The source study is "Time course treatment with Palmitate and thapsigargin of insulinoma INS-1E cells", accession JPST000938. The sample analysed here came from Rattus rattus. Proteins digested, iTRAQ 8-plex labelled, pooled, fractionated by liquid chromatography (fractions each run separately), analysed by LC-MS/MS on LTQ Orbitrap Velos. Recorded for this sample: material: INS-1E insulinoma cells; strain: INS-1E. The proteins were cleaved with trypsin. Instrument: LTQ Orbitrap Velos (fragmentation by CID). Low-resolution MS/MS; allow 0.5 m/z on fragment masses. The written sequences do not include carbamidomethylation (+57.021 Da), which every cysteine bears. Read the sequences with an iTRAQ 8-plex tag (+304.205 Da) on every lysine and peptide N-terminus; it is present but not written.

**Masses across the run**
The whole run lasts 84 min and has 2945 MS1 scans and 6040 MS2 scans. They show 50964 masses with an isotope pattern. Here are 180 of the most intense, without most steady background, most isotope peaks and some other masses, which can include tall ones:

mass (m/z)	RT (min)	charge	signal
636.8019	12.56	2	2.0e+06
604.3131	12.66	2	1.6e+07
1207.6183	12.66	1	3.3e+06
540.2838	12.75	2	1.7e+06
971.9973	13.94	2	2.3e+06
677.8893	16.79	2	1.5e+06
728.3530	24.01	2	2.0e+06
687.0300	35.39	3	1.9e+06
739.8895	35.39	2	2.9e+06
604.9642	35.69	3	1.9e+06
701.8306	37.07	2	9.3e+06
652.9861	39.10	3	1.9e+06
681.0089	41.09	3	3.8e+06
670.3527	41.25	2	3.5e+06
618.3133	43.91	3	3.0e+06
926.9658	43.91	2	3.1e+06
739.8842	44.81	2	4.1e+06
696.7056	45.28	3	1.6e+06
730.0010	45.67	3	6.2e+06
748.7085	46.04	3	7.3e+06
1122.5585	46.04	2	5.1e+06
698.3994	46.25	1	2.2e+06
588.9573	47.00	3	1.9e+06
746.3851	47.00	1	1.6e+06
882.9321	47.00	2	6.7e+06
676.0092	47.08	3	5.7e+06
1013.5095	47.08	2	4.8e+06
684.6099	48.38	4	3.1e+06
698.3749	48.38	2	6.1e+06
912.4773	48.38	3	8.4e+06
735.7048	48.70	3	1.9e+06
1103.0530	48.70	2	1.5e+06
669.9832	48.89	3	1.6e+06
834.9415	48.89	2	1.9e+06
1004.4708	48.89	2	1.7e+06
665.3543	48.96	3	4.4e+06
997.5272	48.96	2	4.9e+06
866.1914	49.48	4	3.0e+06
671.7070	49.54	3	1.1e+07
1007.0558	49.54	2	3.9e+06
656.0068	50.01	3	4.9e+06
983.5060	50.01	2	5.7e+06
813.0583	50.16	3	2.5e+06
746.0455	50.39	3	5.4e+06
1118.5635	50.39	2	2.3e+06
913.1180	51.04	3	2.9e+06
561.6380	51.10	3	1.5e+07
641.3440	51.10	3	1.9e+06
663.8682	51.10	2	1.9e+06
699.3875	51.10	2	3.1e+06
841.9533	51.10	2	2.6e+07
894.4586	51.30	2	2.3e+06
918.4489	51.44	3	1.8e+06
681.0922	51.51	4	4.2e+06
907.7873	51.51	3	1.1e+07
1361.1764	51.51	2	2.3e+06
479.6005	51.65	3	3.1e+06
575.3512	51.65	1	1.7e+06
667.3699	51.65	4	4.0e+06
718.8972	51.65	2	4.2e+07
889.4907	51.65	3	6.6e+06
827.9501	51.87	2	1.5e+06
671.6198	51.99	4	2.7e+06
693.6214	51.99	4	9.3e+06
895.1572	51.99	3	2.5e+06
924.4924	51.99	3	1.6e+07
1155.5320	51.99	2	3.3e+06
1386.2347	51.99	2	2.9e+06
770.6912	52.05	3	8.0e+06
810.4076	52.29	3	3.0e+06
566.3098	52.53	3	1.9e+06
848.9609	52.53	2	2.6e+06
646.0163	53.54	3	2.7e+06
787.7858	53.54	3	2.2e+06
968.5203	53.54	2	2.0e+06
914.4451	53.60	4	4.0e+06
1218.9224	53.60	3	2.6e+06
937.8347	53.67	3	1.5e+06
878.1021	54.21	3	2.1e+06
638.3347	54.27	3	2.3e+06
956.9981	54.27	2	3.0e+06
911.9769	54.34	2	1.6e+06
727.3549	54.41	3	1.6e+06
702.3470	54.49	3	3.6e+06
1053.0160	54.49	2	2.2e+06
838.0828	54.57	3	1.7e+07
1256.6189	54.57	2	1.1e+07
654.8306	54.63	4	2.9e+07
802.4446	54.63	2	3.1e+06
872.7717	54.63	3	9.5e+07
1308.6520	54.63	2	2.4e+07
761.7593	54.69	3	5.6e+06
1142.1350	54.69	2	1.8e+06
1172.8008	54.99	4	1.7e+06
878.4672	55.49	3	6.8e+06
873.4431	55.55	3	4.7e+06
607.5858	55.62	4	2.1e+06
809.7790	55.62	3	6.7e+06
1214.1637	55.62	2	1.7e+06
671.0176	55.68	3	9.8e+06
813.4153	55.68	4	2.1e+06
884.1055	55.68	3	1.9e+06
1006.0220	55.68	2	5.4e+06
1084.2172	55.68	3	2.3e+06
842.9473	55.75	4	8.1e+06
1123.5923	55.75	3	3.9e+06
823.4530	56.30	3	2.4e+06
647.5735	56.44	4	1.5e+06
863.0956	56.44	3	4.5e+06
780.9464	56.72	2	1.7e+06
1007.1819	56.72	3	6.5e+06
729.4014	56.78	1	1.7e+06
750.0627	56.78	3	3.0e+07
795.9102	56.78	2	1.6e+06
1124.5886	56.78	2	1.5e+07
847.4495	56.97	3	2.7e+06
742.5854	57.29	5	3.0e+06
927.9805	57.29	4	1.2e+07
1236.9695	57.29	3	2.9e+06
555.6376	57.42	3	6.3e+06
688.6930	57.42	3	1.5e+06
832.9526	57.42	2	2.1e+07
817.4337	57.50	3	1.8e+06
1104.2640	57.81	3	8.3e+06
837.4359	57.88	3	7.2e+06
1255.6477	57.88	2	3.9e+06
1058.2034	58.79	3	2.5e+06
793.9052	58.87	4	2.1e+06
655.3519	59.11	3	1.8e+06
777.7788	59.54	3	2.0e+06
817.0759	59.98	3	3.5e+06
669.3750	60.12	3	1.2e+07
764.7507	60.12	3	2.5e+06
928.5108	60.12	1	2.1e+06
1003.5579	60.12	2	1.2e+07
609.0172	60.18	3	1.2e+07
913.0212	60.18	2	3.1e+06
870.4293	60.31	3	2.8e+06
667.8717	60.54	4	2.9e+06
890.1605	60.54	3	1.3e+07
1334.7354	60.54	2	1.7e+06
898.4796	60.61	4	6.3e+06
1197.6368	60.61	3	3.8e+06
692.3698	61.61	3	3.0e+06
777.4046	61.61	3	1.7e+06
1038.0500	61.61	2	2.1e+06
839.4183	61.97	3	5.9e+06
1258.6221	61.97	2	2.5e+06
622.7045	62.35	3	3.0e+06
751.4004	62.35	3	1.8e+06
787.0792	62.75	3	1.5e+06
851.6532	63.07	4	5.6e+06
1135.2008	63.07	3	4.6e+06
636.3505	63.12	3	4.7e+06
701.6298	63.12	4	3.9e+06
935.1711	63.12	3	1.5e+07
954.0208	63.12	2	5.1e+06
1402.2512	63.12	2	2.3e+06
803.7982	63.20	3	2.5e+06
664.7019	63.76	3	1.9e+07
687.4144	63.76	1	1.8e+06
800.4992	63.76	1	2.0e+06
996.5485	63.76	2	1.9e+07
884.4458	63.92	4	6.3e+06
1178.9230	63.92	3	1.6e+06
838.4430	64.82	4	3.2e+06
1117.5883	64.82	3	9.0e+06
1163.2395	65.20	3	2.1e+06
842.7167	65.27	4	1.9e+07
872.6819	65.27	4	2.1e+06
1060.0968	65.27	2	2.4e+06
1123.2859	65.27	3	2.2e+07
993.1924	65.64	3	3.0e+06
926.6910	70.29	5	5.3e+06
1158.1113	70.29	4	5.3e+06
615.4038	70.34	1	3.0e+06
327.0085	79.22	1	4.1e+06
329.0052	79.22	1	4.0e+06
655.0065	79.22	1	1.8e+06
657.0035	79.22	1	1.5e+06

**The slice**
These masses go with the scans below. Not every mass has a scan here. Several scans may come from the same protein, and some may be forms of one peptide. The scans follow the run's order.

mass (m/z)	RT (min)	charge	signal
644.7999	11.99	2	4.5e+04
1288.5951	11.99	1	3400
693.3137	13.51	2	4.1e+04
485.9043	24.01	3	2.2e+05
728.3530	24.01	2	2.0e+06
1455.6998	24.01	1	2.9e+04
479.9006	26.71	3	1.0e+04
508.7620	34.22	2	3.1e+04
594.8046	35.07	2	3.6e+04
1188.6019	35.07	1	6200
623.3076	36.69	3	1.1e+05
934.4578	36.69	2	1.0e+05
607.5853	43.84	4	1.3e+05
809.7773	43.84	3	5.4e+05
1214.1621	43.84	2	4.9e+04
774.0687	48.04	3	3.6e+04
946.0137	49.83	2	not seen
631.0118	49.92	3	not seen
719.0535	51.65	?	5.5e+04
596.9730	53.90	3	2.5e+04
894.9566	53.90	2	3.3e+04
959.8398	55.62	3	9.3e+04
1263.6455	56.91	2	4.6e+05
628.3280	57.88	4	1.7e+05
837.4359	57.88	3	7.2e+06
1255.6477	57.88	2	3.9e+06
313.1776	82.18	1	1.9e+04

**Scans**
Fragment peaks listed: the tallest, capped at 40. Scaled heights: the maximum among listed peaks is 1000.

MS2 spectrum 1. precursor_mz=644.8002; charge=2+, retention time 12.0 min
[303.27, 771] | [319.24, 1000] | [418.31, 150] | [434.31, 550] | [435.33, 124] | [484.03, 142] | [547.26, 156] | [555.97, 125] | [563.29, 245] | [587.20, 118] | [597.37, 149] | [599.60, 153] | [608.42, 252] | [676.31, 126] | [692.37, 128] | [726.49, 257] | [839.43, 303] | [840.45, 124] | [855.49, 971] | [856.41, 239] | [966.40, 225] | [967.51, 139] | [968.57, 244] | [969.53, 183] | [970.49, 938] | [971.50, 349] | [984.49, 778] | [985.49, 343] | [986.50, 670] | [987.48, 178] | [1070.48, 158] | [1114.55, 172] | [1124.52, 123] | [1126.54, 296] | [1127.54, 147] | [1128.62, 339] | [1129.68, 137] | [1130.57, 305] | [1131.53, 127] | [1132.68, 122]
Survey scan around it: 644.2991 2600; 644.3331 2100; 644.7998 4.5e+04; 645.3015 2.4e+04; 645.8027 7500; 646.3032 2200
Possible peptides:
  EYEEDGSR (99%)
Marked peaks: [(319.24, "y3"), (434.31, "b1 or y4"), (563.29, "y5"), (597.37, "b2"), (692.37, "y6"), (726.49, "b3"), (855.49, "y7 or b4"), (970.49, "b5"), (971.50, "b5 13C"), (1114.55, "b7")]

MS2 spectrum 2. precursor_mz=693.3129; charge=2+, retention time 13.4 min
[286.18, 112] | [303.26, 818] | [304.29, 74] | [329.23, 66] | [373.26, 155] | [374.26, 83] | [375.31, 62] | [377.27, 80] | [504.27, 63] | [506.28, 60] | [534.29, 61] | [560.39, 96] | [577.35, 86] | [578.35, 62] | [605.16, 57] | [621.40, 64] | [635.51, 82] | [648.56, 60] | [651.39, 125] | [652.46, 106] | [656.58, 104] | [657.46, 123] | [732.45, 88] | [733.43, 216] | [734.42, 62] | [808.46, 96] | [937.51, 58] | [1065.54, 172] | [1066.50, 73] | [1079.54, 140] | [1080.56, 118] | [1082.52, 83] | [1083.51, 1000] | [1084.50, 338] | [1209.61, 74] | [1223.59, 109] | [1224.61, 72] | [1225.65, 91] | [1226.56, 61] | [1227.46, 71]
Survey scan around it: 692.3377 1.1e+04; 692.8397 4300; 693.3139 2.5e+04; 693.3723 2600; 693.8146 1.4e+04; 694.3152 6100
Possible peptides: none found

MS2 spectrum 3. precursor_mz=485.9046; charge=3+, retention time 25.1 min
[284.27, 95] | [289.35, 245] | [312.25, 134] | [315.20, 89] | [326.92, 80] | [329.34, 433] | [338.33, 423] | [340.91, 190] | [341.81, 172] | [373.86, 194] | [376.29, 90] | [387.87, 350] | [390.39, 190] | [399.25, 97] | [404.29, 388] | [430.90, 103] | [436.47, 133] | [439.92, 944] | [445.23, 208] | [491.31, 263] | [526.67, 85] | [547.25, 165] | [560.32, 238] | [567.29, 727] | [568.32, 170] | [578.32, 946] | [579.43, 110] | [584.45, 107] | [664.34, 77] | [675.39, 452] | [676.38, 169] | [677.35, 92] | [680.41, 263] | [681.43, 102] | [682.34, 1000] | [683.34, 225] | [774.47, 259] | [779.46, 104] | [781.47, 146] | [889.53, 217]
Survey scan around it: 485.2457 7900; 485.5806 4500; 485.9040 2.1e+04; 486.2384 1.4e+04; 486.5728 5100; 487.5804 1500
Possible peptides:
  GESPVDYDGGR (99%)
Marked peaks: [(284.27, "y5^2"), (289.35, "y3"), (338.33, "b4^2"), (387.87, "b5^2"), (404.29, "y4"), (430.90, "y8-H2O^2"), (436.47, "b6-H2O^2"), (439.92, "y8^2"), (445.23, "b6^2"), (491.31, "b2"), (560.32, "b3-H2O"), (567.29, "y5"), (568.32, "y5 13C"), (578.32, "b3"), (579.43, "b3 13C"), (584.45, "b8^2"), (664.34, "y6-H2O"), (675.39, "b4"), (676.38, "b4 13C"), (682.34, "y6"), (683.34, "y6 13C"), (774.47, "b5"), (781.47, "y7"), (889.53, "b6")]

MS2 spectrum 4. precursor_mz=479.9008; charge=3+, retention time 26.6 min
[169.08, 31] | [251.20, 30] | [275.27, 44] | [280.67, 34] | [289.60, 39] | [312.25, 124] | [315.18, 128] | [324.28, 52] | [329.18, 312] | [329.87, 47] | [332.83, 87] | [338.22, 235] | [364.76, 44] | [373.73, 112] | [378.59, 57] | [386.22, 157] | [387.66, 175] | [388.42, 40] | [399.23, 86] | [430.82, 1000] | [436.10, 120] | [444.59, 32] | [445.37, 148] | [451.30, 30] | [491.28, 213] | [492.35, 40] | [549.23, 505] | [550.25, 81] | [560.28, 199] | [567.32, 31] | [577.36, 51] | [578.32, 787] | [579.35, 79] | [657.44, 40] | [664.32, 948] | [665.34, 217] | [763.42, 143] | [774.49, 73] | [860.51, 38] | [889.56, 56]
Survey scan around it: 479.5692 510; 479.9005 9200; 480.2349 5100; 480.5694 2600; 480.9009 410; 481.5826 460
Against scan 3, the neutral mass is about 18.01 Da lighter. The peaks in common include that scan's b2, b3, b4^2, b5, b5^2, b6 and b6^2. Moved by the same mass, divided by the ion's charge: that scan's y4 to 386.22, y5 to 549.23, y5^2 to 275.27, y6 to 664.32, y7 to 763.42.
Possible peptides:
  GESPVDYD[-18.0106]GGR (80%)
Marked peaks: [(275.27, "y5^2"), (332.83, "y6^2"), (338.22, "b4^2"), (386.22, "y4"), (387.66, "b5^2"), (430.82, "y8^2"), (445.37, "b6^2"), (491.28, "b2"), (492.35, "b2 13C"), (549.23, "y5"), (550.25, "y5 13C"), (560.28, "b3-H2O"), (578.32, "b3"), (579.35, "b3 13C"), (657.44, "b4-H2O"), (664.32, "y6"), (665.34, "y6 13C"), (763.42, "y7"), (774.49, "b5"), (860.51, "y8"), (889.56, "b6")]

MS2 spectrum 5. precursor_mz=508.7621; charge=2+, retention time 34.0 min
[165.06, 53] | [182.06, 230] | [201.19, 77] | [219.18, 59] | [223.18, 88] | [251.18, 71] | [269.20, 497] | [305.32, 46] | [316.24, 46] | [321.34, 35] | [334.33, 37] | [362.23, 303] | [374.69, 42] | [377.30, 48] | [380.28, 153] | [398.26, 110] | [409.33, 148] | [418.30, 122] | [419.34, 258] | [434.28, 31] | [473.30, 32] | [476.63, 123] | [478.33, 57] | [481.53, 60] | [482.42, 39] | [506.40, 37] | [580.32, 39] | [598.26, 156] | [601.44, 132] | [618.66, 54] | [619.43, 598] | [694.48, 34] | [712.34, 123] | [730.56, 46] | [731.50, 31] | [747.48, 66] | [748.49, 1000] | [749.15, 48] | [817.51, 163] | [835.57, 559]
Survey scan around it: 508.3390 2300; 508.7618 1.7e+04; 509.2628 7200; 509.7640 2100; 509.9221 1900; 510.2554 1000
Possible peptides: unidentified

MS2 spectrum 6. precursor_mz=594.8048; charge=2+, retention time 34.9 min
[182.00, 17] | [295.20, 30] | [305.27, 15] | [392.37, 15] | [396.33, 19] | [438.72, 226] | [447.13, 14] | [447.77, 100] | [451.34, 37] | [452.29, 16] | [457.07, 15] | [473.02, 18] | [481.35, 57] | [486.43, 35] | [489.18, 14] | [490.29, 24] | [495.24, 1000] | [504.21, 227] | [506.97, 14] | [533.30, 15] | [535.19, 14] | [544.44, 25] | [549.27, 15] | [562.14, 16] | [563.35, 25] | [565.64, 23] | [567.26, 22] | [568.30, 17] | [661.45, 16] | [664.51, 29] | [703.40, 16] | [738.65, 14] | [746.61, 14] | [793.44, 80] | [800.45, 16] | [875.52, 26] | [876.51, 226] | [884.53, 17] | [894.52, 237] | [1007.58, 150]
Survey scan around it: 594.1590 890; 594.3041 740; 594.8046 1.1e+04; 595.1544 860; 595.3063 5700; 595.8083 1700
Possible peptides:
  SSNAETLY (98%)
Marked peaks: [(295.20, "y2"), (451.34, "a2"), (664.51, "b4"), (793.44, "b5"), (876.51, "b6-H2O"), (894.52, "b6"), (1007.58, "b7")]

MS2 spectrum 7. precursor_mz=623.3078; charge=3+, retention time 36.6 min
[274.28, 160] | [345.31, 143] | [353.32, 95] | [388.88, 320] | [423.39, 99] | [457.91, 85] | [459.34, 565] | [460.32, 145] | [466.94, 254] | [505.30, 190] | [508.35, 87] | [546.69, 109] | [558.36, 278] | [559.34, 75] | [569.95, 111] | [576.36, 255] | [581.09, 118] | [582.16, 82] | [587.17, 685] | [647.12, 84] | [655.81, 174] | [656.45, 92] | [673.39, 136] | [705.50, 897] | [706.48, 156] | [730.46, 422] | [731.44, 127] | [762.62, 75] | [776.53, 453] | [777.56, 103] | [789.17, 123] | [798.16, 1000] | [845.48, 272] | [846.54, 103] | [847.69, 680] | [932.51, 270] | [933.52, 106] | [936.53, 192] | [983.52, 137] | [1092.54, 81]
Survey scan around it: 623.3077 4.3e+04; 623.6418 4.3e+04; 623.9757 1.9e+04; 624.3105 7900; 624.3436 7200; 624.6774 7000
Possible peptides:
  SLAEACSDGDVNAVR (99%)
Marked peaks: [(274.28, "y2"), (345.31, "y3"), (353.32, "b4^2"), (388.88, "b5^2"), (423.39, "y8^2"), (457.91, "y9-H2O^2"), (459.34, "y4"), (460.32, "y4 13C"), (466.94, "y9^2"), (505.30, "b2"), (546.69, "y10^2"), (558.36, "y5"), (559.34, "y5 13C"), (569.95, "b8^2"), (576.36, "b3"), (647.12, "y12^2 or b10-H2O^2"), (655.81, "b10^2"), (673.39, "y6"), (705.50, "b4 or b11^2"), (730.46, "y7"), (731.44, "y7 13C"), (762.62, "b12^2"), (776.53, "b5"), (777.56, "b5 13C"), (789.17, "b13-H2O^2"), (798.16, "b13^2"), (845.48, "y8"), (846.54, "y8 13C"), (847.69, "b14^2"), (932.51, "y9"), (933.52, "y9 13C"), (936.53, "b6"), (1092.54, "y10")]

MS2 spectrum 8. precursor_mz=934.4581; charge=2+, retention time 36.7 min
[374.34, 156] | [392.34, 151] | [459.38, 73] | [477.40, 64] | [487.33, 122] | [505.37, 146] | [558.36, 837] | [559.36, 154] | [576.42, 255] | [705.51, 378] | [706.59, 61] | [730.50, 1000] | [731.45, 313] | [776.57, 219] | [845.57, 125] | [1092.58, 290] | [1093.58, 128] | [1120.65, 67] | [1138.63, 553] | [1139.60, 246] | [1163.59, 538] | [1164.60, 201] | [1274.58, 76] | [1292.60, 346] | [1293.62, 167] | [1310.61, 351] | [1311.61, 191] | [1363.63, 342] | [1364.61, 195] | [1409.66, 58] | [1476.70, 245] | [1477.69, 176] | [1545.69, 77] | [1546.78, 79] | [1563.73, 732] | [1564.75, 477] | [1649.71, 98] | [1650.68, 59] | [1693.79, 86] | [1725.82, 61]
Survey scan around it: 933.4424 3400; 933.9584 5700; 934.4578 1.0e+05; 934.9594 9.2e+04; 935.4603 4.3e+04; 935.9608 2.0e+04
The same neutral mass as scan 7, in a different charge state and at about the same time. The peaks in common include scan 7's b2, b3, b5, y4, y5, y7, y8 and y10.
Possible peptides:
  SLAEACSDGDVNAVR (99%)
Marked peaks: [(392.34, "b1"), (459.38, "y4"), (477.40, "a2"), (487.33, "b2-H2O"), (505.37, "b2"), (558.36, "y5"), (559.36, "y5 13C"), (576.42, "b3"), (705.51, "b4"), (706.59, "b4 13C"), (730.50, "y7"), (731.45, "y7 13C"), (776.57, "b5"), (845.57, "y8"), (1092.58, "y10"), (1093.58, "y10 13C"), (1120.65, "b8-H2O"), (1138.63, "b8"), (1139.60, "b8 13C"), (1163.59, "y11"), (1164.60, "y11 13C"), (1274.58, "y12-H2O"), (1292.60, "y12"), (1293.62, "y12 13C"), (1310.61, "b10"), (1311.61, "b10 13C"), (1363.63, "y13"), (1364.61, "y13 13C"), (1409.66, "b11"), (1476.70, "y14"), (1477.69, "y14 13C"), (1693.79, "b14")]

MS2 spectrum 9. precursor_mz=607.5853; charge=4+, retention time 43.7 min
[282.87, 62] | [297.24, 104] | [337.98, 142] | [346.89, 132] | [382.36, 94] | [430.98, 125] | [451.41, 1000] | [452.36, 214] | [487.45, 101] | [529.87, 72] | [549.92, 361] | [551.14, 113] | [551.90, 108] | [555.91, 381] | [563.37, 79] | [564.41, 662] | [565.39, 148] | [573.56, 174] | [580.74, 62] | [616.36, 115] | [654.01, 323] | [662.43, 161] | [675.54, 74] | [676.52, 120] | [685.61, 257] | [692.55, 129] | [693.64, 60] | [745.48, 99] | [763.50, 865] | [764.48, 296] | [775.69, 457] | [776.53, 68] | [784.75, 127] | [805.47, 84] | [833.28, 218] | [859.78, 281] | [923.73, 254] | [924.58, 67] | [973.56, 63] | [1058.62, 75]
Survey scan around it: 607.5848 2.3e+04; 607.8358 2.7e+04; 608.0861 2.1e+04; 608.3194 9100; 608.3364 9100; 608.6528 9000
Possible peptides:
  EEVTPPTPAPEDPAQLK (99%)
Marked peaks: [(282.87, "y2^2"), (346.89, "y3^2"), (382.36, "y4^2 or b4^2"), (430.98, "y5^2 or b5^2"), (451.41, "y1"), (452.36, "y1 13C"), (529.87, "b7^2"), (563.37, "b2"), (564.41, "y2"), (565.39, "y2 13C"), (662.43, "b3"), (675.54, "y3-NH3"), (676.52, "y10-H2O^2"), (685.61, "y10^2"), (692.55, "y3"), (693.64, "y3 13C"), (745.48, "b4-H2O or y4-H2O"), (763.50, "b4 or y4"), (775.69, "b12-H2O^2 or y12-H2O^2"), (784.75, "y12^2 or b12^2"), (833.28, "y13^2 or b13^2"), (859.78, "b14-H2O^2"), (923.73, "b15-H2O^2"), (1058.62, "b7")]

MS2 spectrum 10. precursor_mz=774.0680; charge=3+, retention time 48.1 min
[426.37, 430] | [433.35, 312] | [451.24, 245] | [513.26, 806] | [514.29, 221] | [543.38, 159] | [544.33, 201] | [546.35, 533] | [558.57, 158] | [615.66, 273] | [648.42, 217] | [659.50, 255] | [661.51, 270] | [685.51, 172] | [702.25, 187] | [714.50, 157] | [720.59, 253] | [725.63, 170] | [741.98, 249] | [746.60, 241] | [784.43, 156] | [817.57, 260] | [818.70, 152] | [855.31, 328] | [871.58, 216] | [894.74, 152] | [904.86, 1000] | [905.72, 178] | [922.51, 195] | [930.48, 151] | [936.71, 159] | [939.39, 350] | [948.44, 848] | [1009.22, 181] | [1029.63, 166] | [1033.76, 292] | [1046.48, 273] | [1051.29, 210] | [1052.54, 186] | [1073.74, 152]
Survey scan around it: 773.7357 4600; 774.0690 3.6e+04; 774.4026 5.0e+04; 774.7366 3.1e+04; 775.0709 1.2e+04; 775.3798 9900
Possible peptides:
  QISLASETLDSSGDVSPGPR (99%)
Marked peaks: [(426.37, "y4"), (433.35, "b1"), (513.26, "y5"), (514.29, "y5 13C"), (546.35, "b2"), (725.63, "b11^2"), (746.60, "b4"), (784.43, "y8"), (817.57, "b5"), (818.70, "b5 13C"), (855.31, "b14^2"), (871.58, "y9"), (904.86, "b15^2"), (939.39, "b16-H2O^2"), (948.44, "b16^2"), (1033.76, "b7"), (1073.74, "y11 or b19^2")]

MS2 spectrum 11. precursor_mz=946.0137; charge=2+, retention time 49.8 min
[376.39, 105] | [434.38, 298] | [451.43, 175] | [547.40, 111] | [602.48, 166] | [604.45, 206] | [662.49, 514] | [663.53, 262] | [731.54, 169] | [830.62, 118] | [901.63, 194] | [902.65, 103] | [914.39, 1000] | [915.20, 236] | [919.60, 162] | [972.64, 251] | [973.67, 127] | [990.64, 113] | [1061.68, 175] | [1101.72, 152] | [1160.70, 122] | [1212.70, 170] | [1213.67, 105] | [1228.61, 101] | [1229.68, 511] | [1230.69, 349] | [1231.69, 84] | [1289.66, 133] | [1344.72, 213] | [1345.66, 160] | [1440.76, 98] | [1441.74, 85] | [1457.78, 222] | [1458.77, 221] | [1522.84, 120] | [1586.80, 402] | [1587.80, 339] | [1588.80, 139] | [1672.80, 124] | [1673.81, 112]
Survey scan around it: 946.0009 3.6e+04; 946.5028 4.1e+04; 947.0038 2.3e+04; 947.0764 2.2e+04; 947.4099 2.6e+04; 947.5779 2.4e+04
Possible peptides:
  EIDQEAAVEVSQLR (90%)
Marked peaks: [(434.38, "b1"), (451.43, "y8^2"), (547.40, "b2"), (602.48, "y5"), (662.49, "b3"), (663.53, "b3 13C"), (731.54, "y6"), (830.62, "y7"), (901.63, "y8"), (919.60, "b5"), (972.64, "y9 or b6-H2O"), (990.64, "b6"), (1061.68, "b7"), (1101.72, "y10"), (1160.70, "b8"), (1212.70, "y11-NH3"), (1213.67, "y11-NH3 13C"), (1229.68, "y11"), (1230.69, "y11 13C"), (1289.66, "b9"), (1344.72, "y12"), (1345.66, "y12 13C"), (1440.76, "y13-NH3"), (1441.74, "y13-NH3 13C"), (1457.78, "y13"), (1458.77, "y13 13C"), (1586.80, "b12-NH3"), (1587.80, "b12-NH3 13C")]

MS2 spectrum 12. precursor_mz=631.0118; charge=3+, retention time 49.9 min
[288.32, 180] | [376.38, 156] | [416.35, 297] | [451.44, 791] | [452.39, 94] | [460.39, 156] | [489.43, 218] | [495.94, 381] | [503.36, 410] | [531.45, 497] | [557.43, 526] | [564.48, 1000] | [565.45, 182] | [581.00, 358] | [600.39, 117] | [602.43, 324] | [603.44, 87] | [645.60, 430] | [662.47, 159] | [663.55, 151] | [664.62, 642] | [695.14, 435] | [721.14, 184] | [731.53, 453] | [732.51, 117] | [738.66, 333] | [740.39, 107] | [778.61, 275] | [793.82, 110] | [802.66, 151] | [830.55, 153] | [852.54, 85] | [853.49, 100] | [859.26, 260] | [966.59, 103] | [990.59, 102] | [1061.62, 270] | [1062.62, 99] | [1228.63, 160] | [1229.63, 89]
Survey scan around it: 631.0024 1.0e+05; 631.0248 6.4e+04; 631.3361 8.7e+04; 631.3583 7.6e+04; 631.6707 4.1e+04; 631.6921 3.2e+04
Same neutral mass as scan 11, in a different charge state and at about the same time. Shared peaks include that scan's b3, b6, b7, y5, y6, y7 and y8^2.
Possible peptides:
  EIDQEAAVEVSQLR (90%)
Marked peaks: [(288.32, "y2"), (416.35, "y3"), (451.44, "y8^2"), (460.39, "b5^2"), (495.94, "b6^2"), (503.36, "y4"), (531.45, "b7^2"), (581.00, "b8^2"), (602.43, "y5"), (603.44, "y5 13C"), (645.60, "b9^2"), (662.47, "b3"), (695.14, "b10^2"), (731.53, "y6"), (732.51, "y6 13C"), (738.66, "b11^2"), (802.66, "b12^2"), (830.55, "y7"), (859.26, "b13^2"), (990.59, "b6"), (1061.62, "b7"), (1062.62, "b7 13C")]

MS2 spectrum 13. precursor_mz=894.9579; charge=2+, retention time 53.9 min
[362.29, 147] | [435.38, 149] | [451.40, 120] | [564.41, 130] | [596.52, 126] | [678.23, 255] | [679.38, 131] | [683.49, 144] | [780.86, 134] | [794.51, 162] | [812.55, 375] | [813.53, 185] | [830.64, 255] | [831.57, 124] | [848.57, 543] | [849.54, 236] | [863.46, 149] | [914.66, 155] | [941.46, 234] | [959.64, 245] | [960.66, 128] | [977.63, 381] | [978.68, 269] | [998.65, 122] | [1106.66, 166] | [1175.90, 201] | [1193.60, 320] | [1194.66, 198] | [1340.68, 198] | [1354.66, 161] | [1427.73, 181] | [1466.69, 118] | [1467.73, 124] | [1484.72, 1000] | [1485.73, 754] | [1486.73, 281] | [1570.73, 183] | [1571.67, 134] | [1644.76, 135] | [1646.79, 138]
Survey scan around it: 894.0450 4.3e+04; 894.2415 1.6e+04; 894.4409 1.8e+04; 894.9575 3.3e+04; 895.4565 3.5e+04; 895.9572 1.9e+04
Possible peptides:
  GSFSEQ[+0.9840]GINEFLR (95%)
Marked peaks: [(362.29, "b1"), (435.38, "y3"), (564.41, "y4"), (596.52, "b3"), (678.23, "y5"), (679.38, "y5 13C"), (683.49, "b4"), (794.51, "b5-H2O"), (812.55, "b5"), (813.53, "b5 13C"), (848.57, "y7"), (849.54, "y7 13C"), (941.46, "b6"), (959.64, "y8-H2O"), (960.66, "y8-H2O 13C"), (977.63, "y8"), (978.68, "y8 13C"), (998.65, "b7"), (1106.66, "y9"), (1193.60, "y10"), (1194.66, "y10 13C"), (1340.68, "y11"), (1354.66, "b10"), (1427.73, "y12"), (1484.72, "b11-NH3"), (1485.73, "b11-NH3 13C")]

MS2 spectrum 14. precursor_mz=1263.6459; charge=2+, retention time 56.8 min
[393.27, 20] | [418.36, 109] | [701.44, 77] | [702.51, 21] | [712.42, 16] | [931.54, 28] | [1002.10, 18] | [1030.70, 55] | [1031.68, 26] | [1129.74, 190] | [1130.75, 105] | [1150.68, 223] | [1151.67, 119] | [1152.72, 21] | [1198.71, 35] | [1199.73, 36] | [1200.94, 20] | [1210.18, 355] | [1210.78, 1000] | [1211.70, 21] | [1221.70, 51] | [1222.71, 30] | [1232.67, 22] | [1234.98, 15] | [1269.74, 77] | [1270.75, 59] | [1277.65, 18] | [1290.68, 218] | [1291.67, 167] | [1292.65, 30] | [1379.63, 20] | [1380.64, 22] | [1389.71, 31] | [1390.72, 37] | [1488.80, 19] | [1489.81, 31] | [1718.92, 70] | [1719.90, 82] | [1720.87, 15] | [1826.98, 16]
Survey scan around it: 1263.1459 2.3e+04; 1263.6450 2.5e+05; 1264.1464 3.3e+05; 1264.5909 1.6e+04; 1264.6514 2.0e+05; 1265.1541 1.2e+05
Possible peptides:
  LPADTEVVCAPP[+15.9949]TAYIDFAR (15%)
  LPADTEVVCAP[+15.9949]PTAYIDFAR (15%)
The site of the modification is ambiguous.
Marked peaks (first sequence): [(393.27, "y3"), (418.36, "b1"), (701.44, "b4"), (702.51, "b4 13C"), (931.54, "b6"), (1030.70, "b7"), (1031.68, "b7 13C"), (1129.74, "b8"), (1130.75, "b8 13C"), (1379.63, "y12-H2O"), (1380.64, "y12-NH3")]

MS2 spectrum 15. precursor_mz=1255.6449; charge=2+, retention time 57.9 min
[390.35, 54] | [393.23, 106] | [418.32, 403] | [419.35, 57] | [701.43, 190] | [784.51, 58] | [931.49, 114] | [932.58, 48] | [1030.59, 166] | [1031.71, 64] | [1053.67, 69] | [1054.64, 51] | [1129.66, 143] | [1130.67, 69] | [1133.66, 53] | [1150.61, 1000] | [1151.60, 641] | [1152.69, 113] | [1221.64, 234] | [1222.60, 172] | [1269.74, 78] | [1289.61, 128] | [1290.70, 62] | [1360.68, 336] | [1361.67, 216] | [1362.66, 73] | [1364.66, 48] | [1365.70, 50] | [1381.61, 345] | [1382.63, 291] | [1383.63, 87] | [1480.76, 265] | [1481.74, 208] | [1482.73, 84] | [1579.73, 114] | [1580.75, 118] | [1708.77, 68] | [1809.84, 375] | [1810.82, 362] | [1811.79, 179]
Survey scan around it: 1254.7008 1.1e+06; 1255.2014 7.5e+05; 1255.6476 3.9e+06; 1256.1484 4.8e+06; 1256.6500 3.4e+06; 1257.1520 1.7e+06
Possible peptides:
  LPADTEVVCAPPTAYIDFAR (99%)
Marked peaks: [(390.35, "a1"), (393.23, "y3"), (418.32, "b1"), (419.35, "b1 13C"), (701.43, "b4"), (931.49, "b6"), (932.58, "b6 13C"), (1030.59, "b7"), (1031.71, "b7 13C"), (1053.67, "y9"), (1054.64, "y9 13C"), (1129.66, "b8"), (1130.67, "b8 13C"), (1133.66, "y10-NH3"), (1150.61, "y10"), (1151.60, "y10 13C"), (1221.64, "y11"), (1222.60, "y11 13C"), (1289.61, "b9"), (1290.70, "b9 13C"), (1360.68, "b10"), (1361.67, "b10 13C"), (1364.66, "y12-NH3"), (1365.70, "y12-NH3 13C"), (1381.61, "y12"), (1382.63, "y12 13C"), (1480.76, "y13"), (1481.74, "y13 13C"), (1579.73, "y14"), (1580.75, "y14 13C"), (1809.84, "y16"), (1810.82, "y16 13C")]

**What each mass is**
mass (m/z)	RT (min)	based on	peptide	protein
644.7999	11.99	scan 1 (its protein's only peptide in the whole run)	EYEEDGSR	Actr1b (rests on one peptide)
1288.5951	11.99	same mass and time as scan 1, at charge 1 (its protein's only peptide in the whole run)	EYEEDGSR	Actr1b (rests on one peptide)
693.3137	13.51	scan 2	unlabelled	-
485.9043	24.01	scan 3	GESPVDYDGGR	Pdia6
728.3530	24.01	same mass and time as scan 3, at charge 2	GESPVDYDGGR	Pdia6
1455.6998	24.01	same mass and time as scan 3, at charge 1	GESPVDYDGGR	Pdia6
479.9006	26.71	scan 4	GESPVDYD[-18.0106]GGR (uncertain)	Pdia6, if the peptide is right
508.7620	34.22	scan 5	unlabelled	-
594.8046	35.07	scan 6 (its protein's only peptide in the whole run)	SSNAETLY	Psme3 (rests on one peptide)
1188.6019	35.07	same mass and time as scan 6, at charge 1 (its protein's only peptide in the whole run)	SSNAETLY	Psme3 (rests on one peptide)
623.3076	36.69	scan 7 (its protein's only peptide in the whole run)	SLAEACSDGDVNAVR	Ankhd1 (rests on one peptide)
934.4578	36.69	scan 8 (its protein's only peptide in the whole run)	SLAEACSDGDVNAVR	Ankhd1 (rests on one peptide)
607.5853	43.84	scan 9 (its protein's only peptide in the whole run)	EEVTPPTPAPEDPAQLK	Mtdh (rests on one peptide)
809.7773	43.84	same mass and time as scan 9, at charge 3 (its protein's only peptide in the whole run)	EEVTPPTPAPEDPAQLK	Mtdh (rests on one peptide)
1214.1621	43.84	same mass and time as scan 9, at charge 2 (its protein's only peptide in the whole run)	EEVTPPTPAPEDPAQLK	Mtdh (rests on one peptide)
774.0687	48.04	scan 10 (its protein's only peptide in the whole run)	QISLASETLDSSGDVSPGPR	Arhgef40 (rests on one peptide)
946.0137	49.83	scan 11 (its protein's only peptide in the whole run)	EIDQEAAVEVSQLR	Uqcrfs1 (rests on one peptide)
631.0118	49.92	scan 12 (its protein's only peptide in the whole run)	EIDQEAAVEVSQLR	Uqcrfs1 (rests on one peptide)
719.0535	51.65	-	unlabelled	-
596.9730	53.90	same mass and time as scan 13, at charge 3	GSFSEQ[+0.9840]GINEFLR	Pdia6
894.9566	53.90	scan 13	GSFSEQ[+0.9840]GINEFLR	Pdia6
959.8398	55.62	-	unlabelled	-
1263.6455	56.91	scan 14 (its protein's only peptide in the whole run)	LPADTEVVCAPP[+15.9949]TAYIDFAR (only a guess)	Tpi1, if the peptide is right (rests on one peptide)
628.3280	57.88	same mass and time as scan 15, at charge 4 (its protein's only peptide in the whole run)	LPADTEVVCAPPTAYIDFAR	Tpi1 (rests on one peptide)
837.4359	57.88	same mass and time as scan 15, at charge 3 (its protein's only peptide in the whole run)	LPADTEVVCAPPTAYIDFAR	Tpi1 (rests on one peptide)
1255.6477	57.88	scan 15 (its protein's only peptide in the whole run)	LPADTEVVCAPPTAYIDFAR	Tpi1 (rests on one peptide)
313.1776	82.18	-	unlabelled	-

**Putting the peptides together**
- Scans 3 and 13: 2 peptides of Protein disulfide-isomerase A6 (Pdia6, Q63081, Rattus norvegicus). These scans cover residues 246-256 and 374-386 of its 440 residues. Scan 4 may belong here too.